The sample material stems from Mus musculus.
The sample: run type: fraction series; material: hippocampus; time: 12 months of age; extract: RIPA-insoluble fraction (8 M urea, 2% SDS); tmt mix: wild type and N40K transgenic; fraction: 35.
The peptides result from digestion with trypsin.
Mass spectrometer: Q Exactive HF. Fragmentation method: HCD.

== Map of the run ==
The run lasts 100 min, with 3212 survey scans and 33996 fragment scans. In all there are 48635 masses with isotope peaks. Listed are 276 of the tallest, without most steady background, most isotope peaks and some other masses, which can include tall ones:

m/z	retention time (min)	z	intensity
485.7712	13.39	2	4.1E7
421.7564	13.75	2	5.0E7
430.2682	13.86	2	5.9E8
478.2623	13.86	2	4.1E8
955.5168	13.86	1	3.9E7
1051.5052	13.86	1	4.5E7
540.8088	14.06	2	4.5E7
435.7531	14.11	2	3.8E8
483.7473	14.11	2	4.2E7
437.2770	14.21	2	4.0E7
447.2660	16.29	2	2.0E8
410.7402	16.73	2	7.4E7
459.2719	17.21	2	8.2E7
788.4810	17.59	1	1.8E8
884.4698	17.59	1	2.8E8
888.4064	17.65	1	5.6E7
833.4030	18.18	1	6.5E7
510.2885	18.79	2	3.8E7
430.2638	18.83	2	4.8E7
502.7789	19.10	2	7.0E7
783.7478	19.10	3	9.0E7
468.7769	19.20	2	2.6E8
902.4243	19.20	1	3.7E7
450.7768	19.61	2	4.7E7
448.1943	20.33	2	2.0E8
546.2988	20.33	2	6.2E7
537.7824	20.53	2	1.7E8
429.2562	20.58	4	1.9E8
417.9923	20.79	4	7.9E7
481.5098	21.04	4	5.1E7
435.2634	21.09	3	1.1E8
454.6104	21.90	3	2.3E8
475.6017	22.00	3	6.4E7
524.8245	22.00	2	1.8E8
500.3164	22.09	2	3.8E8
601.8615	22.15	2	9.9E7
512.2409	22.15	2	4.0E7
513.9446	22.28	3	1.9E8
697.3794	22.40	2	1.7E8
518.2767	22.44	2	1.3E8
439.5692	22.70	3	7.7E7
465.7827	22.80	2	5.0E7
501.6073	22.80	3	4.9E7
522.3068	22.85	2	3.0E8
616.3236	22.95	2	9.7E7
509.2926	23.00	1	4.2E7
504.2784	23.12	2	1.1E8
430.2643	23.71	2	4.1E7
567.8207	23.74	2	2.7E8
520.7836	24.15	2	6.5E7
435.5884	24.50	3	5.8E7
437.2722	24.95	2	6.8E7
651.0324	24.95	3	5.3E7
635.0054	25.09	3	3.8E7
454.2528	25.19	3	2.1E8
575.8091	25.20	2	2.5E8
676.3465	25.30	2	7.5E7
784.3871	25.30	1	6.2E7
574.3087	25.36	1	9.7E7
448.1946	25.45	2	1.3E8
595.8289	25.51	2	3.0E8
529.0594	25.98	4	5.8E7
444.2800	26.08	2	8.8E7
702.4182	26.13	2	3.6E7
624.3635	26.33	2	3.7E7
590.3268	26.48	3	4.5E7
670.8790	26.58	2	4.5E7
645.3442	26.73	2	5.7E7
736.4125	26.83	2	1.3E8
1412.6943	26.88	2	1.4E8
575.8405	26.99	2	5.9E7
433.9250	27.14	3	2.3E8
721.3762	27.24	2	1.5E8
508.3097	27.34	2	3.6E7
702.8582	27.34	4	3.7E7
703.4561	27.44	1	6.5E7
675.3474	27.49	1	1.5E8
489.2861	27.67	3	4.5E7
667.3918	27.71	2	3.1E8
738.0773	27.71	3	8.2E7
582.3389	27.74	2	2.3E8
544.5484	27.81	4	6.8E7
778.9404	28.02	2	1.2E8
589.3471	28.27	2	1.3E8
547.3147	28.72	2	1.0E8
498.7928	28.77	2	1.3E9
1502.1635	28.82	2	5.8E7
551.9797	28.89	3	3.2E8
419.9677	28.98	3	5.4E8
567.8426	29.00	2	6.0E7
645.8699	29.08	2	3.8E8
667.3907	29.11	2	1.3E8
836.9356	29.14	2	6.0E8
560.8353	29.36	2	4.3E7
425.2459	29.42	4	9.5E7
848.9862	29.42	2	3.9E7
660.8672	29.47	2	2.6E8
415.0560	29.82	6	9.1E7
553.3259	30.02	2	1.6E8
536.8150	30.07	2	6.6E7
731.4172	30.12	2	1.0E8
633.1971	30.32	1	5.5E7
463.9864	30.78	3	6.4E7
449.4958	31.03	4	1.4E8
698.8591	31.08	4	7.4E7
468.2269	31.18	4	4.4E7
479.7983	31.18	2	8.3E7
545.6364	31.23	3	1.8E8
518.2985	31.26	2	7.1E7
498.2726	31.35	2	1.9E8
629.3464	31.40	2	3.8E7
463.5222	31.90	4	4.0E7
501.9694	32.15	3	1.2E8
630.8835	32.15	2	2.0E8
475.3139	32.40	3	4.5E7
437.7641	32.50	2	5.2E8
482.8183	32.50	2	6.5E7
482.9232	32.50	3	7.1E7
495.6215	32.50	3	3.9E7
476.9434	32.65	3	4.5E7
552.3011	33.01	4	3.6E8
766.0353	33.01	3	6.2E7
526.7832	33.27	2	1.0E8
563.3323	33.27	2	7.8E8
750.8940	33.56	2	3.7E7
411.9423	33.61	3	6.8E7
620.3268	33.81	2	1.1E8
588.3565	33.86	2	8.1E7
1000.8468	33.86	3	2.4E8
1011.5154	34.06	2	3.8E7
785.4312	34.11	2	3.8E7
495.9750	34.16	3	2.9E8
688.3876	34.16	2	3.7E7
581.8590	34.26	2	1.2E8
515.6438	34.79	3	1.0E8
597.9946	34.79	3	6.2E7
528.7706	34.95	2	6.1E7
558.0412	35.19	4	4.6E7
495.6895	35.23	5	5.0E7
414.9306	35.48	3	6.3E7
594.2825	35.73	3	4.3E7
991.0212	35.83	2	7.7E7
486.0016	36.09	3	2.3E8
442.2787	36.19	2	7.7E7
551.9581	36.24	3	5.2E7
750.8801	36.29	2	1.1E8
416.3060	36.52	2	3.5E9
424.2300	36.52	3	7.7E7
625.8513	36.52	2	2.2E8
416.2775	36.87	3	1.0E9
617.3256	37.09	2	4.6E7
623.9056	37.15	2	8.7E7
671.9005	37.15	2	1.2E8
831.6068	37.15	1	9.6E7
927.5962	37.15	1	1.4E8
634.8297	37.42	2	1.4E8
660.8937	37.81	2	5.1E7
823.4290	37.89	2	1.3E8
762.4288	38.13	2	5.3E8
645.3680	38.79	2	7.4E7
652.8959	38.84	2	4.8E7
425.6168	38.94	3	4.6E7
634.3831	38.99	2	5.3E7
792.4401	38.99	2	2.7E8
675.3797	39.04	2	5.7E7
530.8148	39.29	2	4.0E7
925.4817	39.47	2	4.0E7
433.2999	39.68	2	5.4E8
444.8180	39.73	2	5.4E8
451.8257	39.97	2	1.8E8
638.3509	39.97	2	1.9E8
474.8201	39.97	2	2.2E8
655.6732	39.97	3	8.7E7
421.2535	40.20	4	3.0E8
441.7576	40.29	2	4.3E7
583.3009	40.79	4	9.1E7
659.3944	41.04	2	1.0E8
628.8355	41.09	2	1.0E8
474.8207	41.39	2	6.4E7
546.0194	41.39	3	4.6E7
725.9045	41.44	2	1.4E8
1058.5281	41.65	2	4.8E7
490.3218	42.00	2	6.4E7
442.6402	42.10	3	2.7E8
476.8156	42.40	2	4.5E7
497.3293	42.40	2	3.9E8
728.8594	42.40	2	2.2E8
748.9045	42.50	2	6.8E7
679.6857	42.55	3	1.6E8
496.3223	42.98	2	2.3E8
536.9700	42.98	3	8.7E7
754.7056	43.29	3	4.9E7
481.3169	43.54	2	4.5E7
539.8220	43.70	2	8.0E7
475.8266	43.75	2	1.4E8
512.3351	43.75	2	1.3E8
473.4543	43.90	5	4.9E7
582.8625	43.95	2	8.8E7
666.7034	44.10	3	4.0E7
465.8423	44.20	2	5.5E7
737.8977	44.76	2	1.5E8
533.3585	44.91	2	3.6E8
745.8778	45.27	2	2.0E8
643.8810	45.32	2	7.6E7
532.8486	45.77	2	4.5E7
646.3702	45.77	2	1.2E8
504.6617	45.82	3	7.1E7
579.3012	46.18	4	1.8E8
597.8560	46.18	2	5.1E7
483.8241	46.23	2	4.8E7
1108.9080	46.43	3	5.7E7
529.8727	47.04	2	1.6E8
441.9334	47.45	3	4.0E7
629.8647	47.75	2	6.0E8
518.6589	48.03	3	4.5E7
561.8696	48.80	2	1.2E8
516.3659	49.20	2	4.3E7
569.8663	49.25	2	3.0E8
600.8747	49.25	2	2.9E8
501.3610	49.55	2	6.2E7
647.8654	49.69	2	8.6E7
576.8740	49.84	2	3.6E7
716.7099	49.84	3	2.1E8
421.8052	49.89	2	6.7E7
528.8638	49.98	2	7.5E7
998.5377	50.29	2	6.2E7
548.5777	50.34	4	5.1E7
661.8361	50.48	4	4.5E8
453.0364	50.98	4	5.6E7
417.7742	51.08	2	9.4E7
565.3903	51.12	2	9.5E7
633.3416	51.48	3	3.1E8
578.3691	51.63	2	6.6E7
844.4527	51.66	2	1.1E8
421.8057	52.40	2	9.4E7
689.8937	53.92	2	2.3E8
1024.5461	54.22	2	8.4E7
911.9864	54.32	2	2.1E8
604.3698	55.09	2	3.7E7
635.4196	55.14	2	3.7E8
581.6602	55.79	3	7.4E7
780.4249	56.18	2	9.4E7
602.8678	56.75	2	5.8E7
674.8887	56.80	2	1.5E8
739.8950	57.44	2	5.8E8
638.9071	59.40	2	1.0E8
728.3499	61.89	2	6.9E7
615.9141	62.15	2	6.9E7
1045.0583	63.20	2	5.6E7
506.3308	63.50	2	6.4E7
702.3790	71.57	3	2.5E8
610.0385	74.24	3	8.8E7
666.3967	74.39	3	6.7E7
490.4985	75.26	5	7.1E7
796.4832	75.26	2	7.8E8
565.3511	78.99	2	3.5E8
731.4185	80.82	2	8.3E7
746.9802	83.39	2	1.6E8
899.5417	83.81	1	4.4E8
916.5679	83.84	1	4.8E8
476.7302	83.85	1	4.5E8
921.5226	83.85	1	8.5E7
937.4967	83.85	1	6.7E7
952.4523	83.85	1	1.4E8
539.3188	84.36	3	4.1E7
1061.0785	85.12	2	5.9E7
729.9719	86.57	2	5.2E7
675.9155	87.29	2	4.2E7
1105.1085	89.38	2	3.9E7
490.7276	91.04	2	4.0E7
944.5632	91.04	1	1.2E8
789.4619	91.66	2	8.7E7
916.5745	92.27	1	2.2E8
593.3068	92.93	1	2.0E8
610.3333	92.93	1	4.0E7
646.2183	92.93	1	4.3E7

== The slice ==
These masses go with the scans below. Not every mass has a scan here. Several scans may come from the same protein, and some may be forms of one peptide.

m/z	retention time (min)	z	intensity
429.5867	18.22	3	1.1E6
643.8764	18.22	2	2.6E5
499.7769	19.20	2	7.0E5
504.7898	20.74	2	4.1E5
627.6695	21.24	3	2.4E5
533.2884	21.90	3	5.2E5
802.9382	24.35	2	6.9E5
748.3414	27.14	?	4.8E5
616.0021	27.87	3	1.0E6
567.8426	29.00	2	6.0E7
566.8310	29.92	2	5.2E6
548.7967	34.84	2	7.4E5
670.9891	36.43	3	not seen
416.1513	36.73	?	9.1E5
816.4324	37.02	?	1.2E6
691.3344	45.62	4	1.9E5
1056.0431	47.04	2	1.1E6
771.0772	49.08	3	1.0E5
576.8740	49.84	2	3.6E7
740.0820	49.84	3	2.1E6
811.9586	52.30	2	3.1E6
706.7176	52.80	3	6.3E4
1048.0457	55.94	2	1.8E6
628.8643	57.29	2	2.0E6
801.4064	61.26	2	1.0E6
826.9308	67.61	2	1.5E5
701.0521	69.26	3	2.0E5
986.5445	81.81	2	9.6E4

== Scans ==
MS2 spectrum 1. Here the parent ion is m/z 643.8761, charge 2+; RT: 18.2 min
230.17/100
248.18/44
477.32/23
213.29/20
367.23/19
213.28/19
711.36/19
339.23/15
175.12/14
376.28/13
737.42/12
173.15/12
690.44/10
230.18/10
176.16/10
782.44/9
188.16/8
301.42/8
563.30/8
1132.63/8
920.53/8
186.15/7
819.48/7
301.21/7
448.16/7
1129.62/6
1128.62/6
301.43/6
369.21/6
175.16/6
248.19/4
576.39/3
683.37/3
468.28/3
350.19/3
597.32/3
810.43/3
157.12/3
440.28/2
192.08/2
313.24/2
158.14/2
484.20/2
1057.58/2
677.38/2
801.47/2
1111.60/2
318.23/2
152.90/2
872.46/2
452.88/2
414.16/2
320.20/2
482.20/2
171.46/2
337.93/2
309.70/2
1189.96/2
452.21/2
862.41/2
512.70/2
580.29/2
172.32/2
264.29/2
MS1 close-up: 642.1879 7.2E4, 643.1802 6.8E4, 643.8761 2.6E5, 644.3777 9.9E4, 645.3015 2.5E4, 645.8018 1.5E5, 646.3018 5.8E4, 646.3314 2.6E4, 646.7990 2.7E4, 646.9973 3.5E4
Identified fragments: 230.17 -> cleaved tag; 339.23 -> a1; 367.23 -> b1; 376.28 -> y1; 440.28 -> a2; 468.28 -> b2; 477.32 -> y2; 576.39 -> y3; 597.32 -> b3; 683.37 -> a4; 690.44 -> y4; 711.36 -> b4; 782.44 -> a5; 801.47 -> y5-18; 810.43 -> b5; 819.48 -> y5; 920.53 -> y6
Candidate: [TMT6plex]-HTENVTK[TMT6plex]
Match confidence: 99%
Source protein: Nck-associated protein 1-like (Nckap1l, Q8K1X4)

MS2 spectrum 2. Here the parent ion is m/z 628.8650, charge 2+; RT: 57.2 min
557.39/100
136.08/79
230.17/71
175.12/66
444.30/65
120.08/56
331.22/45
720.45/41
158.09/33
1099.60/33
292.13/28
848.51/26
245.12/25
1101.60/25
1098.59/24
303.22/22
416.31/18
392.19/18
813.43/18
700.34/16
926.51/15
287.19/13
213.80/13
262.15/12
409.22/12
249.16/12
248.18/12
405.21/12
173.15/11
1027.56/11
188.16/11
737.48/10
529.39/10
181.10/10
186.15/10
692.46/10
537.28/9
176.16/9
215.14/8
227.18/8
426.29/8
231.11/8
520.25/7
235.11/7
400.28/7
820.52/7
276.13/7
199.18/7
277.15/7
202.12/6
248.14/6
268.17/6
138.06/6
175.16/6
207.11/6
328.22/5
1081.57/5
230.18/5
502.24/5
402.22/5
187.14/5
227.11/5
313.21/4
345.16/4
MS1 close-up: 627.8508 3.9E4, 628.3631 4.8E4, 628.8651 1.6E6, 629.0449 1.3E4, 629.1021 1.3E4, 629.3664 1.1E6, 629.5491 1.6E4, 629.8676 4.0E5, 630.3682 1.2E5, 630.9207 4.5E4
Identified fragments: 120.08 -> imm F; 136.08 -> imm Y; 158.09 -> y1-17; 175.12 -> y1; 199.18 -> int. IL-28; 207.11 -> int. FS-28; 227.18 -> int. IL; 230.17 -> cleaved tag; 235.11 -> int. FS; 245.12 -> y2-17; 248.14 -> int. QF-28; 249.16 -> int. LY-28; 262.15 -> y2; 276.13 -> int. QF; 277.15 -> int. LY; 292.13 -> int. YQ; 303.22 -> a1; 331.22 -> b1; 392.19 -> y3-17; 405.21 -> int. LYQ; 409.22 -> y3; 416.31 -> a2; 426.29 -> b2-18; 444.30 -> b2; 520.25 -> y4-17; 529.39 -> a3; 537.28 -> y4; 557.39 -> b3; 692.46 -> a4; 700.34 -> y5; 720.45 -> b4; 813.43 -> y6; 820.52 -> a5; 848.51 -> b5; 926.51 -> y7
Candidate: [TMT6plex]-TILYQFSR
Match confidence: 99%
Source protein: WD repeat and FYVE domain-containing protein 3 (Wdfy3, Q6VNB8)

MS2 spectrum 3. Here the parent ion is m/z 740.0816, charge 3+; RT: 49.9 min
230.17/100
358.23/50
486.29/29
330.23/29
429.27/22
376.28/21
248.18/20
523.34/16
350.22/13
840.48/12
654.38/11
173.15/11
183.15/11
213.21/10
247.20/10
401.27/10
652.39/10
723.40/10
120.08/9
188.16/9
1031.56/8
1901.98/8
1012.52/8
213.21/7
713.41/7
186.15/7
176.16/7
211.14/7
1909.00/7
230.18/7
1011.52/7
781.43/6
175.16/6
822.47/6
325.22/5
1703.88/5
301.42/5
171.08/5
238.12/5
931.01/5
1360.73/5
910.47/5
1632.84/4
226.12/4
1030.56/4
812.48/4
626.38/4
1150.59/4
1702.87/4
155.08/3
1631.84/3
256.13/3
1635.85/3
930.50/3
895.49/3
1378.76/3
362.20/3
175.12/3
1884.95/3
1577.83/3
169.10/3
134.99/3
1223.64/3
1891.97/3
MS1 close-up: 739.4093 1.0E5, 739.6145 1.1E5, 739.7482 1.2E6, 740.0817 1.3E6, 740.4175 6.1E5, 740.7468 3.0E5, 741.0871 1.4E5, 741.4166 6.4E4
Identified fragments: 120.08 -> imm F; 155.08 -> int. GP; 169.10 -> int. PA; 183.15 -> int. PL-28; 211.14 -> int. PL; 226.12 -> int. AGP; 230.17 -> cleaved tag; 238.12 -> int. PAS-18; 256.13 -> int. PAS; 330.23 -> a1; 358.23 -> b1; 376.28 -> y1; 401.27 -> a2; 429.27 -> b2; 486.29 -> b3; 523.34 -> y2; 626.38 -> a5; 652.39 -> y3; 654.38 -> b5; 723.40 -> b6-18; 781.43 -> y4; 812.48 -> a7; 822.47 -> b7-18; 840.48 -> b7; 910.47 -> y5; 930.50 -> y15(2+); 931.01 -> y15(2+) 13C; 1011.52 -> y6; 1012.52 -> y6 13C; 1150.59 -> y7-17; 1360.73 -> y9-17
Candidate: [TMT6plex]-QAGPASVPLRTEEEFK[TMT6plex] with an M+1 precursor
Match confidence: 85%
Source protein: Protein disulfide-isomerase A3 (Pdia3, P27773)

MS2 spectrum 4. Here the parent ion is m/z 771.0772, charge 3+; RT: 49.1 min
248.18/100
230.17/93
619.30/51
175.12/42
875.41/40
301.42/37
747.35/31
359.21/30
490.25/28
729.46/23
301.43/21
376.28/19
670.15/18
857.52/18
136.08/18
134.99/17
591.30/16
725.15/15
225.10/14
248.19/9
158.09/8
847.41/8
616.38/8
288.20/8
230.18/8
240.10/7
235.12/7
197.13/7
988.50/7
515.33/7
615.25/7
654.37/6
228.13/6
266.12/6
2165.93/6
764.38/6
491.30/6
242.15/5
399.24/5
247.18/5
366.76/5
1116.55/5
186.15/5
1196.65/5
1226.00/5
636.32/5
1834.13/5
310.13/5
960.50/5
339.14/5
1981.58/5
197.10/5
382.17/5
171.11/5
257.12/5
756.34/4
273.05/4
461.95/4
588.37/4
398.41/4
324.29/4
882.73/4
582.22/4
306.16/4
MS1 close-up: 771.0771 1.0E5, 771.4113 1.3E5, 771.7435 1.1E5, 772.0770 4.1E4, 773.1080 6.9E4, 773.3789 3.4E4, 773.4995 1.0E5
Identified fragments: 158.09 -> y1-17; 175.12 -> y1; 230.17 -> cleaved tag; 288.20 -> y2; 339.14 -> int. NSH; 359.21 -> b1; 399.24 -> y3-17; 490.25 -> b2; 515.33 -> y4; 591.30 -> a3; 616.38 -> y5; 619.30 -> b3; 729.46 -> y6; 747.35 -> b4; 847.41 -> a5; 857.52 -> y7; 875.41 -> b5; 960.50 -> a6; 988.50 -> b6; 1116.55 -> b7
Candidate: [TMT6plex]-EMEQQLQNSHQLTVQLR
Match confidence: 99%
Source protein: Kinesin-like protein KIFC3 (Kifc3, O35231)

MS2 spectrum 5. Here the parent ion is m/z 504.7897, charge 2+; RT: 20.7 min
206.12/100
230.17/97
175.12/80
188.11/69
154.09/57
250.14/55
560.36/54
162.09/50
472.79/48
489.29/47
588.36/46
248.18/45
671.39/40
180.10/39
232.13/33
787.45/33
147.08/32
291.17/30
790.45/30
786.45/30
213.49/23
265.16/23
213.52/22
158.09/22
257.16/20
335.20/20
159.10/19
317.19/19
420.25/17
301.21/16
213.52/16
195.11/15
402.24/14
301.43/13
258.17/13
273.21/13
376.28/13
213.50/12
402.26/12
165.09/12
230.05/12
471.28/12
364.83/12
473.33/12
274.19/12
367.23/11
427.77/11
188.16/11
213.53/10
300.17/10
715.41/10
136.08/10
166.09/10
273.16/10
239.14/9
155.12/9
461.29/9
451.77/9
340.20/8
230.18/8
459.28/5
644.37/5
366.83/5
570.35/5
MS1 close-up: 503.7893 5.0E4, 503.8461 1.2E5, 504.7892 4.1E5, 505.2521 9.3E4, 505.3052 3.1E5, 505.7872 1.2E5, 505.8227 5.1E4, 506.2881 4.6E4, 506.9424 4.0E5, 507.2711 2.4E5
Identified fragments: 158.09 -> y1-17; 175.12 -> y1; 230.17 -> cleaved tag; 257.16 -> y2-17; 273.21 -> a1; 274.19 -> y2; 301.21 -> b1; 402.26 -> b2; 461.29 -> a3; 471.28 -> b3-18; 472.79 -> precursor-64(2+); 489.29 -> b3; 560.36 -> a4; 570.35 -> b4-18; 588.36 -> b4; 644.37 -> y6-64; 671.39 -> b5-64
Candidate: [TMT6plex]-ATSVM[Oxidation]VR
Match confidence: 99%
Source protein: Haloacid dehalogenase-like hydrolase domain-containing protein 2 (Hdhd2, Q3UGR5)

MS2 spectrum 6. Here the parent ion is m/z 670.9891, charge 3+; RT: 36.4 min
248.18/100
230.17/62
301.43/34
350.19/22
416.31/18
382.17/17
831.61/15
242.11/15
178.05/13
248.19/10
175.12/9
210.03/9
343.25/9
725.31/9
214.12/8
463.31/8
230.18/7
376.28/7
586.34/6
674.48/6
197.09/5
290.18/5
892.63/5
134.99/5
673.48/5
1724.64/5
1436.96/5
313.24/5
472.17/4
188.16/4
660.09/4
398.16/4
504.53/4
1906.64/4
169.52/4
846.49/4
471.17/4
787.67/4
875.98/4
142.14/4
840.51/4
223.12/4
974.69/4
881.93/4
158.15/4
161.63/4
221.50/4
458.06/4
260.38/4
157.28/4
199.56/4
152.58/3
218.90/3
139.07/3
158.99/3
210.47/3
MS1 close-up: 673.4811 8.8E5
Identified fragments: -
Candidate: no confident match

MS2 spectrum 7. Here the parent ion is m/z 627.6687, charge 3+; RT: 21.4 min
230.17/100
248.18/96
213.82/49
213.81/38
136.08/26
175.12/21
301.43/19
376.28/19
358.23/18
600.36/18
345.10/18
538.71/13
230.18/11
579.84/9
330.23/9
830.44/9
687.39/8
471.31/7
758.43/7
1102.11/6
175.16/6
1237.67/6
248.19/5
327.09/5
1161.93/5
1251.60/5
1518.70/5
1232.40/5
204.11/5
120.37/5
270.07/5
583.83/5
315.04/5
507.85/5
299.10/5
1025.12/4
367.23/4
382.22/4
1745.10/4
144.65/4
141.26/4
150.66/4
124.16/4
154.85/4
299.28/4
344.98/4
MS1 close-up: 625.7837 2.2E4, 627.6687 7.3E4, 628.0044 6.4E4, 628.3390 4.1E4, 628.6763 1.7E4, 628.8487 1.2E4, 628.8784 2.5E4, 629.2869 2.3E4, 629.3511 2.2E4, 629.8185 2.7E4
Identified fragments: 230.17 -> cleaved tag; 330.23 -> a1; 358.23 -> b1; 367.23 -> y4(2+); 376.28 -> y1; 471.31 -> b2; 600.36 -> b3; 687.39 -> b4; 758.43 -> b5
Candidate: [TMT6plex]-QLESAQM[Oxidation]DSNRK[TMT6plex]
Match confidence: 85%
Source protein: Kinesin heavy chain isoform 5C (Kif5c, P28738)

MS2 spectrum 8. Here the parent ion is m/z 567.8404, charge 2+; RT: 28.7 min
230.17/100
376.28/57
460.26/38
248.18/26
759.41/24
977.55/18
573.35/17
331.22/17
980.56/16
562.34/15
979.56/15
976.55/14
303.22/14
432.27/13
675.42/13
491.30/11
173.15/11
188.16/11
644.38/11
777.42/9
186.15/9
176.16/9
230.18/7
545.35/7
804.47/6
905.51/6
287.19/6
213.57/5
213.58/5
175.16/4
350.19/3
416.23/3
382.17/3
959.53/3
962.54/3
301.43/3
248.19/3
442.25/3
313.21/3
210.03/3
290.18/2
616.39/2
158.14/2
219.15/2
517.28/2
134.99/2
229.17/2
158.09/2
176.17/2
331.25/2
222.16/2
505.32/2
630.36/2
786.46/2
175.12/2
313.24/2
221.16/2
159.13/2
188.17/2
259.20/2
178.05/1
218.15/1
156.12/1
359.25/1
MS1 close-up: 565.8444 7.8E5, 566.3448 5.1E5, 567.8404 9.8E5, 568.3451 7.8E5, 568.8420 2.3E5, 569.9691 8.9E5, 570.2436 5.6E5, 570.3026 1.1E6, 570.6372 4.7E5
Identified fragments: -
Candidate: unknown

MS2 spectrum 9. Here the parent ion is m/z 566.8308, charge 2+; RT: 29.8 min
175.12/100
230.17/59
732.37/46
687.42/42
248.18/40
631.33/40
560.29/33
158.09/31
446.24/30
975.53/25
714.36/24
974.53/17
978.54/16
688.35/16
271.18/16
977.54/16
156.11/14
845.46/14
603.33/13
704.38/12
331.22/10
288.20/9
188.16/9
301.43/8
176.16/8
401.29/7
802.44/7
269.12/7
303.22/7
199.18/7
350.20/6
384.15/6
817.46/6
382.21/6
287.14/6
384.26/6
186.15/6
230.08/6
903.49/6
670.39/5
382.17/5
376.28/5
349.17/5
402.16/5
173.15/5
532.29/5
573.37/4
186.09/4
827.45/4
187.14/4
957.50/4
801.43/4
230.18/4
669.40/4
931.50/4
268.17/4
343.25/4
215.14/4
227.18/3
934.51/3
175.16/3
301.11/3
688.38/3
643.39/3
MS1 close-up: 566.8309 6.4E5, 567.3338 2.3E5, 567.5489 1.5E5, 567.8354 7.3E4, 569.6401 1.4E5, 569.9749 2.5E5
Identified fragments: 158.09 -> y1-17; 175.12 -> y1; 186.09 -> int. NA; 187.14 -> int. TL-28; 199.18 -> int. LL-28; 215.14 -> int. TL; 227.18 -> int. LL; 230.08 -> int. DN; 230.17 -> cleaved tag; 269.12 -> int. NAT-18; 271.18 -> y2-17; 287.14 -> int. NAT; 288.20 -> y2; 301.11 -> int. DNA; 303.22 -> a1; 331.22 -> b1; 384.26 -> y3-17; 401.29 -> y3; 402.16 -> int. DNAT; 446.24 -> b2; 532.29 -> a3; 560.29 -> b3; 573.37 -> y5; 603.33 -> a4; 631.33 -> b4; 669.40 -> y6-18; 670.39 -> y6-17; 687.42 -> y6; 704.38 -> a5; 714.36 -> b5-18; 732.37 -> b5; 802.44 -> y7; 817.46 -> a6; 827.45 -> b6-18; 845.46 -> b6
Candidate: [TMT6plex]-TDNATLLR
Match confidence: 99%
Source protein: WD repeat and FYVE domain-containing protein 3 (Wdfy3, Q6VNB8)

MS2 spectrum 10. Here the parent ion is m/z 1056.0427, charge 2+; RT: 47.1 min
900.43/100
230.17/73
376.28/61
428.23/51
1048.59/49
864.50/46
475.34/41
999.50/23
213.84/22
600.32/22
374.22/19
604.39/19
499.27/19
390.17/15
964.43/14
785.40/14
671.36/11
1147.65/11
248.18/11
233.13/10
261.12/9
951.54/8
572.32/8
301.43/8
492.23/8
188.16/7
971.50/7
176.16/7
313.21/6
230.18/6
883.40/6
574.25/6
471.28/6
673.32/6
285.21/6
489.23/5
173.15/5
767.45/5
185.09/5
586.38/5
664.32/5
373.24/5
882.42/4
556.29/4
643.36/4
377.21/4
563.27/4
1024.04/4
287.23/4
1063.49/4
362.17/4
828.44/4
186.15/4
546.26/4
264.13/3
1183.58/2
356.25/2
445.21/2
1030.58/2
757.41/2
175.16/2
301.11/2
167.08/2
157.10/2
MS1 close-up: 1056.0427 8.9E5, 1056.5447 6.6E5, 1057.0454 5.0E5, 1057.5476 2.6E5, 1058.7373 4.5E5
Identified fragments: 230.17 -> cleaved tag; 301.11 -> int. AND; 376.28 -> y1; 377.21 -> b1; 390.17 -> int. PYE; 428.23 -> b2-64; 445.21 -> int. PSPY; 475.34 -> y2; 489.23 -> int. PYEV; 492.23 -> b2; 499.27 -> b3-64; 563.27 -> b3; 574.25 -> int. PSPYE; 586.38 -> y3-18; 600.32 -> b4-64; 604.39 -> y3; 664.32 -> b4; 671.36 -> b5-64; 673.32 -> int. PSPYEV; 767.45 -> y4; 785.40 -> b6-64; 864.50 -> y5; 900.43 -> b7-64; 951.54 -> y6; 964.43 -> b7; 999.50 -> b8-64; 1024.04 -> precursor-64(2+); 1030.58 -> y7-18; 1048.59 -> y7; 1063.49 -> b8; 1147.65 -> y8; 1183.58 -> b10-64
Candidate: [TMT6plex]-M[Oxidation]DATANDVPSPYEVK[TMT6plex]
Match confidence: 99%
Source protein: Protein disulfide-isomerase A3 (Pdia3, P27773)

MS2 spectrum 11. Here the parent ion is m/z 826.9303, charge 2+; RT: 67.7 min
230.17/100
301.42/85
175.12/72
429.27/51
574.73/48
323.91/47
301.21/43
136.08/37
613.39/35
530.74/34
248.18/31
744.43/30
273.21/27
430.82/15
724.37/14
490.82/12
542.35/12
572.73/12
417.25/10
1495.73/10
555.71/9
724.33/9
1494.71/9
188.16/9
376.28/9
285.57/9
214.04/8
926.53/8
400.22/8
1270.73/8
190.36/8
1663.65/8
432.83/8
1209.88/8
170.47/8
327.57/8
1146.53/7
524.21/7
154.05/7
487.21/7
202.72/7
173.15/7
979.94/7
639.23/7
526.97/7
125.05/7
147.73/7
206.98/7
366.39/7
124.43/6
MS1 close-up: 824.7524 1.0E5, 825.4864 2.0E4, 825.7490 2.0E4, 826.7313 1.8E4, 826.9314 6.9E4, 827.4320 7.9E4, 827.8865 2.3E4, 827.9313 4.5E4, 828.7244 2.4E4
Identified fragments: 136.08 -> imm Y; 175.12 -> y1; 230.17 -> cleaved tag; 273.21 -> a1; 301.21 -> b1; 400.22 -> y3-17; 417.25 -> y3; 429.27 -> b2; 542.35 -> b3; 613.39 -> b4; 744.43 -> b5
Candidate: [TMT6plex]-AQIAMYEAELER
Match confidence: 99%
Source protein: Kinesin-like protein KIFC3 (Kifc3, O35231)

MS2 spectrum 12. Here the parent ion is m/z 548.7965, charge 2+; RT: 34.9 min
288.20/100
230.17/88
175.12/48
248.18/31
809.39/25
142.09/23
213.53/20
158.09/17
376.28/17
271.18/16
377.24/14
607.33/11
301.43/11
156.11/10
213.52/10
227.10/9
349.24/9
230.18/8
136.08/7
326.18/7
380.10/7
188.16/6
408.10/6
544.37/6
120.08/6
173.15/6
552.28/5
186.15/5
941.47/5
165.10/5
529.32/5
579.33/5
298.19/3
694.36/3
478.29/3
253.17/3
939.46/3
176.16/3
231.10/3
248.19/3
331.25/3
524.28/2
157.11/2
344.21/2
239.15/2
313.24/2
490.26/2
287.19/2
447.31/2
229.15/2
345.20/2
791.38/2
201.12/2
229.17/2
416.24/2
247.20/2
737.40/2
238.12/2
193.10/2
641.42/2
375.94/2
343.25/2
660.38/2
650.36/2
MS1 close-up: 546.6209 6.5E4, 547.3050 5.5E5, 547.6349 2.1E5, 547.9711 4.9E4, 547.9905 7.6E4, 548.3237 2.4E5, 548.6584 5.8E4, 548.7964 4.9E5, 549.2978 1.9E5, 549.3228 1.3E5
Identified fragments: 120.08 -> imm F; 157.11 -> y1-18; 158.09 -> y1-17; 175.12 -> y1; 230.17 -> cleaved tag; 231.10 -> int. TE; 271.18 -> y2-17; 288.20 -> y2; 349.24 -> a1; 377.24 -> b1; 478.29 -> b2; 490.26 -> y4; 579.33 -> a3; 607.33 -> b3; 694.36 -> b4; 791.38 -> b5-18; 809.39 -> b5
Candidate: [TMT6plex]-FTESDLR
Match confidence: 98%
Source protein: Aftiphilin (Aftph, Q80WT5)

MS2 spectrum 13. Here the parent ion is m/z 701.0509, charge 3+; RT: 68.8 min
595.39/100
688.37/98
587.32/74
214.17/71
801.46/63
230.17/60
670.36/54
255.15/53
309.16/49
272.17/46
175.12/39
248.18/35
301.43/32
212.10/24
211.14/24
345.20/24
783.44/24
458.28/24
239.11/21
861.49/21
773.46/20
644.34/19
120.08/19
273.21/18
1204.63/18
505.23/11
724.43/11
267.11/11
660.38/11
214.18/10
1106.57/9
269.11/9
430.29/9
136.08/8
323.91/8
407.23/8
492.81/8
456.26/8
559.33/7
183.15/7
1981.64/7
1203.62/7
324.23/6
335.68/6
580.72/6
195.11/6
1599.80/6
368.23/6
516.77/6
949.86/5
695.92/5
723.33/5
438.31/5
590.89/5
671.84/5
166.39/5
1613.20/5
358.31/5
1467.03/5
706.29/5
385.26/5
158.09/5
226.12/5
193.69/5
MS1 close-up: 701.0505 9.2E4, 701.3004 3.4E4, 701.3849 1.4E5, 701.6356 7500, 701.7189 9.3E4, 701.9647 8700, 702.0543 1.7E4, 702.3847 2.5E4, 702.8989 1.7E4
Identified fragments: 158.09 -> y1-17; 175.12 -> y1; 183.15 -> int. LP-28; 195.11 -> int. PP; 211.14 -> int. LP; 212.10 -> int. PN; 230.17 -> cleaved tag; 239.11 -> int. HE-28; 255.15 -> y2-17; 267.11 -> int. HE; 269.11 -> int. MH; 272.17 -> y2; 309.16 -> int. PPN; 324.23 -> int. PII; 345.20 -> b1; 368.23 -> y3-17; 385.26 -> y3; 430.29 -> a2; 458.28 -> b2; 559.33 -> a3; 587.32 -> b3; 595.39 -> y5; 660.38 -> a4; 670.36 -> b4-18; 688.37 -> b4; 706.29 -> int. PPNMHE; 724.43 -> y6; 773.46 -> a5; 783.44 -> b5-18; 801.46 -> b5; 861.49 -> y7; 1106.57 -> y9; 1203.62 -> y10
Candidate: [TMT6plex]-DIETLPPNMHEPIIPR
Match confidence: 99%
Source protein: WD repeat and FYVE domain-containing protein 3 (Wdfy3, Q6VNB8)

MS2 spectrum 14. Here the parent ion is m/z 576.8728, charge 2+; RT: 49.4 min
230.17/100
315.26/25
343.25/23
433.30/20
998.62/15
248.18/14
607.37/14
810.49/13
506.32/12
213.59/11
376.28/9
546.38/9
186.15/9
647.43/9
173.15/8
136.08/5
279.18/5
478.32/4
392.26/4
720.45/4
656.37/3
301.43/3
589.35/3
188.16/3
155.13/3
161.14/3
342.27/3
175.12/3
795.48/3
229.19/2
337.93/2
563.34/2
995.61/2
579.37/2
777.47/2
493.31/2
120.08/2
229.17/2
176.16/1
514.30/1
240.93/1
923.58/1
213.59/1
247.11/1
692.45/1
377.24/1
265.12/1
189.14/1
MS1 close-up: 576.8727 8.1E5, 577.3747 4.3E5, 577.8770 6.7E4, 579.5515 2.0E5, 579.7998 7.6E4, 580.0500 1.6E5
Identified fragments: -
Candidate: unassigned

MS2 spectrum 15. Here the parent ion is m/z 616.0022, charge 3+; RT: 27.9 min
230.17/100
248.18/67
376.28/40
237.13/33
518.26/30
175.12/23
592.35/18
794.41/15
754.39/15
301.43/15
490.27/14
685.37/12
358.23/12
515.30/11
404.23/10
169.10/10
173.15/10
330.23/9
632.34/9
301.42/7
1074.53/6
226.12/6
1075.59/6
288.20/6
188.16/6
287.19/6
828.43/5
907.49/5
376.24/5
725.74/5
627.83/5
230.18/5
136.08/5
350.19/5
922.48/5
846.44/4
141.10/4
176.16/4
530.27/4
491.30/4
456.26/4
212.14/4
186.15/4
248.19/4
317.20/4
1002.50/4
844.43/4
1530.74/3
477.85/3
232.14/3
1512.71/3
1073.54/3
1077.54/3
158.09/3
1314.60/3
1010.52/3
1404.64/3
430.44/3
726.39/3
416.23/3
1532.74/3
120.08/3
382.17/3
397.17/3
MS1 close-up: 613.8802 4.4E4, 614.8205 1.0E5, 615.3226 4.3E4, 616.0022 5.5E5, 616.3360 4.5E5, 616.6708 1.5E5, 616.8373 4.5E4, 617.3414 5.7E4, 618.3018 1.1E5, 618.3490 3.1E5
Identified fragments: 230.17 -> cleaved tag; 287.19 -> b1; 330.23 -> a2; 358.23 -> b2; 376.28 -> y1; 490.27 -> a3; 491.30 -> y2; 518.26 -> b3; 592.35 -> y3; 627.83 -> b10(2+); 754.39 -> b5-17; 794.41 -> y5; 907.49 -> y6; 922.48 -> b7-17; 1075.59 -> y8
Candidate: [TMT6plex]-GAC[Carbamidomethyl]PRPAISDTDK[TMT6plex]
Match confidence: 99%
Source protein: Taperin (Tprn, A2AI08)

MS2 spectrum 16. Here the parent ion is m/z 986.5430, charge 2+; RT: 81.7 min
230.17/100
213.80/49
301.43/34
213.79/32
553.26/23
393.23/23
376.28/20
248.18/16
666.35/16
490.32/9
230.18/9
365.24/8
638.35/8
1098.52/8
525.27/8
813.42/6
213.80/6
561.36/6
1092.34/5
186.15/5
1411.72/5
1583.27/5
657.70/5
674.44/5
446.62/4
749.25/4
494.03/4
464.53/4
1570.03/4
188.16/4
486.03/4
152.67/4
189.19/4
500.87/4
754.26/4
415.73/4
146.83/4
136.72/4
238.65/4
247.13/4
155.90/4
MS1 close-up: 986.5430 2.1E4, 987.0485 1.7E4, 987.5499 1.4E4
Identified fragments: 230.17 -> cleaved tag; 365.24 -> a1; 376.28 -> y1; 393.23 -> b1; 490.32 -> y2; 525.27 -> a2; 553.26 -> b2; 561.36 -> y3; 638.35 -> a3; 666.35 -> b3; 674.44 -> y4; 813.42 -> b4; 1098.52 -> b7; 1411.72 -> b10
Candidate: [TMT6plex]-YC[Carbamidomethyl]LFGNNVTLANK[TMT6plex]
Match confidence: 99%
Source protein: Guanylate cyclase soluble subunit alpha-1 (Gucy1a1, Q9ERL9)

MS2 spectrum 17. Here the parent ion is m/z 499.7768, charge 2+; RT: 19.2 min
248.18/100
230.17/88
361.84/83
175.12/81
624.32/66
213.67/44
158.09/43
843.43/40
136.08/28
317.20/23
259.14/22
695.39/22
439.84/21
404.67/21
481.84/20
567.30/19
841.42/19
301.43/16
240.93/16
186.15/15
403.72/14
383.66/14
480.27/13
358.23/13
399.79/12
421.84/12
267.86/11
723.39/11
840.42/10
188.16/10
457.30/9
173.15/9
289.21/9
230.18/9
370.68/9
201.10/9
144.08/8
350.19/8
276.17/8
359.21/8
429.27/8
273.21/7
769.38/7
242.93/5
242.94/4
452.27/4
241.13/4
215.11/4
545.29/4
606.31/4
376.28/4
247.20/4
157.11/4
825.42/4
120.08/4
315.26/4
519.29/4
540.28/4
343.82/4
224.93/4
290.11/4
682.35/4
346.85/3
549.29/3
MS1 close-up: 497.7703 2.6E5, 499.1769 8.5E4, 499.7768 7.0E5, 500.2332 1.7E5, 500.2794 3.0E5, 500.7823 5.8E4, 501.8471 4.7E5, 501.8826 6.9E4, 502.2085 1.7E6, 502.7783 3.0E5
Identified fragments: 136.08 -> imm Y; 157.11 -> y1-18; 158.09 -> y1-17; 175.12 -> y1; 230.17 -> cleaved tag; 259.14 -> y2-17; 276.17 -> y2; 289.21 -> a1; 317.20 -> b1; 452.27 -> a2; 480.27 -> b2; 519.29 -> y5; 549.29 -> b3-18; 567.30 -> b3; 606.31 -> b4-18; 624.32 -> b4; 682.35 -> y6; 695.39 -> a5; 723.39 -> b5
Candidate: [TMT6plex]-SYSGVTR
Match confidence: 99%
Source protein: Septin-9 (Septin9, Q80UG5)

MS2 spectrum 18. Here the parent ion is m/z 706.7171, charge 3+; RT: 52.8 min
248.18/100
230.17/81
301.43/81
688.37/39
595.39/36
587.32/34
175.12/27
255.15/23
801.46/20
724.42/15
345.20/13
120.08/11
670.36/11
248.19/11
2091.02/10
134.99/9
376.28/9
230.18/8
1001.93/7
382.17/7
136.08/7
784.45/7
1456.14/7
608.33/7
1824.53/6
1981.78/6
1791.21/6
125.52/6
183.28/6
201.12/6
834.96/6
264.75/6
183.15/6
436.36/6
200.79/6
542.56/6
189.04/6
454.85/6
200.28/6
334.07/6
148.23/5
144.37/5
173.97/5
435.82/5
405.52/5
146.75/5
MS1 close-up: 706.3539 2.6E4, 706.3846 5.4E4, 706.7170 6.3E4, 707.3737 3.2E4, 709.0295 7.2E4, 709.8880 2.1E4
Identified fragments: 175.12 -> y1; 230.17 -> cleaved tag; 255.15 -> y2-17; 345.20 -> b1; 587.32 -> b3; 595.39 -> y5; 670.36 -> b4-18; 688.37 -> b4; 801.46 -> b5
Candidate: [TMT6plex]-DIETLPPNM[Oxidation]HEPIIPR with an M+1 precursor
Match confidence: 70%
Alternative assignments: [TMT6plex]-DIETLPP[Oxidation]NMHEPIIPR with an M+1 precursor - 10%; [TMT6plex]-DIETLP[Oxidation]PNMHEPIIPR with an M+1 precursor - 10%
The peaks do not settle the modification site.
Source protein: WD repeat and FYVE domain-containing protein 3 (Wdfy3, Q6VNB8)

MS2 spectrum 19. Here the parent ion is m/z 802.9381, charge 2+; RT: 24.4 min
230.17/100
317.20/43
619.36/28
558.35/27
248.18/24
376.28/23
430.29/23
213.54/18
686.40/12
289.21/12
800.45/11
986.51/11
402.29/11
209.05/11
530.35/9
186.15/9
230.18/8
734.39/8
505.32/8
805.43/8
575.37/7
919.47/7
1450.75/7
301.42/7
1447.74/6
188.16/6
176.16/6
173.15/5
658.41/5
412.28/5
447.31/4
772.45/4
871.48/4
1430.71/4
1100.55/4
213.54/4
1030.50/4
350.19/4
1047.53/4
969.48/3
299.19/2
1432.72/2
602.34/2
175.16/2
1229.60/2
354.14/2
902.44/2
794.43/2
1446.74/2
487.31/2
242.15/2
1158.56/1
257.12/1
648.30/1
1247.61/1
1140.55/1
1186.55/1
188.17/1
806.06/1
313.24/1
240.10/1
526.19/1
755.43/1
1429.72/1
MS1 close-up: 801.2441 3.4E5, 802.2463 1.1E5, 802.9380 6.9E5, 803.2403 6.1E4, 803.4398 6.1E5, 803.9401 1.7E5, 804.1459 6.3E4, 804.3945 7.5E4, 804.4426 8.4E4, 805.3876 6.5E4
Identified fragments: 230.17 -> cleaved tag; 242.15 -> int. LQ; 257.12 -> int. QQ; 289.21 -> a1; 317.20 -> b1; 376.28 -> y1; 402.29 -> a2; 412.28 -> b2-18; 430.29 -> b2; 487.31 -> y2-18; 505.32 -> y2; 530.35 -> a3; 558.35 -> b3; 602.34 -> y3-17; 619.36 -> y3; 658.41 -> a4; 686.40 -> b4; 734.39 -> y4; 772.45 -> a5; 794.43 -> precursor-17(2+); 800.45 -> b5; 805.43 -> y5; 871.48 -> b6; 902.44 -> y6-17; 919.47 -> y6; 969.48 -> b7-17; 986.51 -> b7; 1030.50 -> y7-17; 1047.53 -> y7; 1100.55 -> b8; 1158.56 -> y8-17; 1229.60 -> b9
Candidate: [TMT6plex]-SLQQNADNEK[TMT6plex]
Match confidence: 99%
Source protein: Receptor-type tyrosine-protein phosphatase N2 (Ptprn2, P80560)

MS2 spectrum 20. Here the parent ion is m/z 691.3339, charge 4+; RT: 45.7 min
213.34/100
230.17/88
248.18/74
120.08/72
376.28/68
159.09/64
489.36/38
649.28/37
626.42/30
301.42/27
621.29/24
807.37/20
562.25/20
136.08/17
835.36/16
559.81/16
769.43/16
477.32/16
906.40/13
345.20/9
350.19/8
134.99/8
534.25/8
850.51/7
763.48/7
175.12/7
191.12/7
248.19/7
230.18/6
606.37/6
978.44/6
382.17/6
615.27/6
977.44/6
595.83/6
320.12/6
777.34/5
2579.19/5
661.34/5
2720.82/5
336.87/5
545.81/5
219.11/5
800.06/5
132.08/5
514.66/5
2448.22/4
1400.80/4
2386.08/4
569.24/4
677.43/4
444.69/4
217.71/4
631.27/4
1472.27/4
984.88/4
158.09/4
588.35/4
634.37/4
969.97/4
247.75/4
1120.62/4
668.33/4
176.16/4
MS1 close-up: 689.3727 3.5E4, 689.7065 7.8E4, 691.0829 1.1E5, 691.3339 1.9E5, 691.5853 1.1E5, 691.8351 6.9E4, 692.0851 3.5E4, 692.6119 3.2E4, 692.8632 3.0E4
Identified fragments: 120.08 -> imm F; 159.09 -> imm W; 191.12 -> int. AF-28; 219.11 -> int. AF; 230.17 -> cleaved tag; 320.12 -> int. FGD; 345.20 -> b1; 376.28 -> y1; 489.36 -> y2; 534.25 -> a3; 562.25 -> b3; 621.29 -> a4; 626.42 -> y3; 631.27 -> b4-18; 649.28 -> b4; 763.48 -> y4; 807.37 -> a5; 835.36 -> b5; 850.51 -> y5; 906.40 -> b6; 977.44 -> b7; 978.44 -> b7 13C
Candidate: [TMT6plex]-DGC[Carbamidomethyl]SWAAFGDQQETESHHLK[TMT6plex] with an M+1 precursor
Match confidence: 98%
Source protein: Aftiphilin (Aftph, Q80WT5)

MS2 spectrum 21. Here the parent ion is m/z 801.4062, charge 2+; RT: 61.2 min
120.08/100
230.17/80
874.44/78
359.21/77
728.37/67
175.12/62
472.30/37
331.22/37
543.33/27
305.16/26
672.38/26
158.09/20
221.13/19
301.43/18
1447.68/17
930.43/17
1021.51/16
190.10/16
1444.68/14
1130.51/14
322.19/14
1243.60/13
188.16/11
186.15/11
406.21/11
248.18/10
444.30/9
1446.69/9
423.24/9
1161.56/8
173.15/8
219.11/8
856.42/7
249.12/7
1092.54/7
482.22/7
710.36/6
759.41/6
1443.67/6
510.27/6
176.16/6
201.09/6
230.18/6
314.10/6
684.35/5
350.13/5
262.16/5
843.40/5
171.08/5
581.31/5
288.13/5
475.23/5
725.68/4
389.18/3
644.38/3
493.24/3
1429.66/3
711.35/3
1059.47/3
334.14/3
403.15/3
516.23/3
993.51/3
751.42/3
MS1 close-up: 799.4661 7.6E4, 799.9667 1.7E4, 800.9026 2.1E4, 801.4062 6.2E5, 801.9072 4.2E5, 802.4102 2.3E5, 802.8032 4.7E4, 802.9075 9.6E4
Identified fragments: 120.08 -> imm F; 158.09 -> y1-17; 175.12 -> y1; 201.09 -> int. AE; 219.11 -> int. FA; 221.13 -> int. TF-28; 230.17 -> cleaved tag; 249.12 -> int. TF; 305.16 -> y2-17; 322.19 -> y2; 331.22 -> a1; 334.14 -> int. DFA; 350.13 -> int. SDF; 359.21 -> b1; 403.15 -> int. AESD; 406.21 -> y3-17; 423.24 -> y3; 444.30 -> a2; 472.30 -> b2; 493.24 -> y4-17; 510.27 -> y4; 543.33 -> b3; 581.31 -> y5; 644.38 -> a4; 672.38 -> b4; 710.36 -> y6-18; 711.35 -> y6-17; 728.37 -> y6; 759.41 -> b5; 843.40 -> y7; 856.42 -> b6-18; 874.44 -> b6; 930.43 -> y8; 993.51 -> a7; 1021.51 -> b7; 1059.47 -> y9; 1092.54 -> b8; 1130.51 -> y10; 1161.56 -> b9-18; 1243.60 -> y11
Candidate: [TMT6plex]-ELAESDFASTFR
Match confidence: 99%
Source protein: COP9 signalosome complex subunit 7a (Cops7a, Q9CZ04)

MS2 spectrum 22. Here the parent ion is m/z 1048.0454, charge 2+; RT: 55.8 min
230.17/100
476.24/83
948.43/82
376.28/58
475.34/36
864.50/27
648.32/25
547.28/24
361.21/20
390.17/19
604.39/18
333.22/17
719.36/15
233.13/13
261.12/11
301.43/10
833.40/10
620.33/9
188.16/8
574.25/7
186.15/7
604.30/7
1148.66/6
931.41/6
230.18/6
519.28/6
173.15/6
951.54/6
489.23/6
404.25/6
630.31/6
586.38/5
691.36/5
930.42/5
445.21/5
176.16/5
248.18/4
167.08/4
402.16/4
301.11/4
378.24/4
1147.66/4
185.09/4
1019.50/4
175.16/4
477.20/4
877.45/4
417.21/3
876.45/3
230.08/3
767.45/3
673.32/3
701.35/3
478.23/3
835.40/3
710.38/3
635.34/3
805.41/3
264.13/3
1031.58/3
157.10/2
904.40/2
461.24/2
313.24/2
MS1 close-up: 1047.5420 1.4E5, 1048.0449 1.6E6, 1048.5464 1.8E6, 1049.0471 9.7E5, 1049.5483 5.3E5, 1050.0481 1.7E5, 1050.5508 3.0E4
Relative to scan 10, this peptide measures about 15.99 Da lighter. The peaks in common include scan 10's y1, y2, y3, y4, y5, y6 and y8. Shifted by that mass: scan 10's b1 to 361.21, b2 to 476.24, b3 to 547.28, b4 to 648.32, b7 to 948.43.
Identified fragments: 157.10 -> int. PS-28; 167.08 -> int. PS-18; 185.09 -> int. PS; 230.08 -> int. ND; 230.17 -> cleaved tag; 233.13 -> int. PY-28; 261.12 -> int. PY; 301.11 -> int. AND; 333.22 -> a1; 361.21 -> b1; 376.28 -> y1; 390.17 -> int. PYE; 402.16 -> int. TAND; 445.21 -> int. PSPY; 475.34 -> y2; 476.24 -> b2; 477.20 -> int. SPYE; 489.23 -> int. PYEV; 519.28 -> a3; 547.28 -> b3; 574.25 -> int. PSPYE; 586.38 -> y3-18; 604.39 -> y3; 620.33 -> a4; 630.31 -> b4-18; 648.32 -> b4; 673.32 -> int. PSPYEV; 691.36 -> a5; 701.35 -> b5-18; 719.36 -> b5; 767.45 -> y4; 805.41 -> a6; 833.40 -> b6; 864.50 -> y5; 930.42 -> b7-18; 931.41 -> b7-17; 948.43 -> b7; 951.54 -> y6; 1147.66 -> y8
Candidate: [TMT6plex]-MDATANDVPSPYEVK[TMT6plex]
Match confidence: 99%
Source protein: Protein disulfide-isomerase A3 (Pdia3, P27773)

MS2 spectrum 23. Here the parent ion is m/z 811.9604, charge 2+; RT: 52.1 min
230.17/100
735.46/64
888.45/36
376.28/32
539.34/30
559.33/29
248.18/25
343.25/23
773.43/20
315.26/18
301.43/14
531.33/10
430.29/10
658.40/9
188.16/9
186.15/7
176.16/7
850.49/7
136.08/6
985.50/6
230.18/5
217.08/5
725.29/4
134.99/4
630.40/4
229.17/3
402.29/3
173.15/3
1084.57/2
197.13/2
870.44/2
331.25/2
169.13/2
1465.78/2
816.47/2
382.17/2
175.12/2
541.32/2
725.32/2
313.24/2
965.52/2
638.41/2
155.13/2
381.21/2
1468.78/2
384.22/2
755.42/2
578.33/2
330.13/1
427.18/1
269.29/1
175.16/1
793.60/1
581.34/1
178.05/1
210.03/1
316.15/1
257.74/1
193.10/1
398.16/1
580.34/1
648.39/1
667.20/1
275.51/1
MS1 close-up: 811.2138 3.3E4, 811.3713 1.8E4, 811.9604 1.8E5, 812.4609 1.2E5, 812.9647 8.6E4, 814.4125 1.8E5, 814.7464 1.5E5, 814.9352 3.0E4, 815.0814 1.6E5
Identified fragments: 136.08 -> imm Y; 169.13 -> int. PV-28; 197.13 -> int. PV; 217.08 -> int. SE; 230.17 -> cleaved tag; 315.26 -> a1; 316.15 -> int. SEV; 330.13 -> int. VDD; 343.25 -> b1; 376.28 -> y1; 402.29 -> a2; 427.18 -> int. VDDP; 430.29 -> b2; 531.33 -> a3; 539.34 -> y2; 541.32 -> b3-18; 559.33 -> b3; 630.40 -> a4; 638.41 -> y3; 658.40 -> b4; 735.46 -> y4; 755.42 -> b5-18; 773.43 -> b5; 850.49 -> y5; 870.44 -> b6-18; 888.45 -> b6; 965.52 -> y6; 985.50 -> b7; 1084.57 -> b8
Candidate: [TMT6plex]-LSEVDDPVYK[TMT6plex]
Match confidence: 99%
Source protein: Receptor-type tyrosine-protein phosphatase N2 (Ptprn2, P80560)

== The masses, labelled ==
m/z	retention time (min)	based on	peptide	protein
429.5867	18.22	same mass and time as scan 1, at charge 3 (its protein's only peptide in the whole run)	[TMT6plex]-HTENVTK[TMT6plex]	Nckap1l (rests on one peptide)
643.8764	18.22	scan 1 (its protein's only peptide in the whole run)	[TMT6plex]-HTENVTK[TMT6plex]	Nckap1l (rests on one peptide)
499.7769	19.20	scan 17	[TMT6plex]-SYSGVTR	Septin9
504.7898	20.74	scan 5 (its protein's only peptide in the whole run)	[TMT6plex]-ATSVM[Oxidation]VR	Hdhd2 (rests on one peptide)
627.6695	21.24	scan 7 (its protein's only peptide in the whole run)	[TMT6plex]-QLESAQM[Oxidation]DSNRK[TMT6plex]	Kif5c (rests on one peptide)
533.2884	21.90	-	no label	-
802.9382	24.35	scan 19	[TMT6plex]-SLQQNADNEK[TMT6plex]	Ptprn2
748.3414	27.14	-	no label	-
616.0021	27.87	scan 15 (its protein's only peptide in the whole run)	[TMT6plex]-GAC[Carbamidomethyl]PRPAISDTDK[TMT6plex]	Tprn (rests on one peptide)
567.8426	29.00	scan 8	no label	-
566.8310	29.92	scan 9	[TMT6plex]-TDNATLLR	Wdfy3
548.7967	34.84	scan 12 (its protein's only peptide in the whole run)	[TMT6plex]-FTESDLR	Aftph (rests on one peptide)
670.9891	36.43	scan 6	no label	-
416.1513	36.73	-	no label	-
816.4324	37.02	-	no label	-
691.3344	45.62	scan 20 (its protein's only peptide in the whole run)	[TMT6plex]-DGC[Carbamidomethyl]SWAAFGDQQETESHHLK[TMT6plex] with an M+1 precursor	Aftph (rests on one peptide)
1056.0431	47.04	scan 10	[TMT6plex]-M[Oxidation]DATANDVPSPYEVK[TMT6plex]	Pdia3
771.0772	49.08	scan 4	[TMT6plex]-EMEQQLQNSHQLTVQLR	Kifc3
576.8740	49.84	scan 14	no label	-
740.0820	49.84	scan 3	[TMT6plex]-QAGPASVPLRTEEEFK[TMT6plex] with an M+1 precursor	Pdia3
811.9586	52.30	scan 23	[TMT6plex]-LSEVDDPVYK[TMT6plex]	Ptprn2
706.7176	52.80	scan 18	[TMT6plex]-DIETLPPNM[Oxidation]HEPIIPR with an M+1 precursor (site uncertain)	Wdfy3
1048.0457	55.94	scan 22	[TMT6plex]-MDATANDVPSPYEVK[TMT6plex]	Pdia3
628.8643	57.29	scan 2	[TMT6plex]-TILYQFSR	Wdfy3
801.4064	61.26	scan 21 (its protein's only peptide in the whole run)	[TMT6plex]-ELAESDFASTFR	Cops7a (rests on one peptide)
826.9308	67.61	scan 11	[TMT6plex]-AQIAMYEAELER	Kifc3
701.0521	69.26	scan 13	[TMT6plex]-DIETLPPNMHEPIIPR	Wdfy3
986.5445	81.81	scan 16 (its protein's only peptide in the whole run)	[TMT6plex]-YC[Carbamidomethyl]LFGNNVTLANK[TMT6plex]	Gucy1a1 (rests on one peptide)

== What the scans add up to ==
- Scans 2, 9, 13 and 18: 3 peptides of WD repeat and FYVE domain-containing protein 3 (Wdfy3, Q6VNB8). These scans cover residues 2098-2105, 2503-2510 and 2560-2575 of its 3508 residues.
- Scans 3, 10 and 22: 2 peptides of Protein disulfide-isomerase A3 (Pdia3, P27773). These scans cover residues 131-146 and 434-448 of its 505 residues.
- Scans 4 and 11: 2 peptides of Kinesin-like protein KIFC3 (Kifc3, O35231). These scans cover residues 293-321 of its 824 residues.
- Scans 12 and 20: 2 peptides of Aftiphilin (Aftph, Q80WT5). These scans cover residues 493-499 and 577-596 of its 931 residues.
- Scans 19 and 23: 2 peptides of Receptor-type tyrosine-protein phosphatase N2 (Ptprn2, P80560). These scans cover residues 127-136 and 367-376 of its 1001 residues.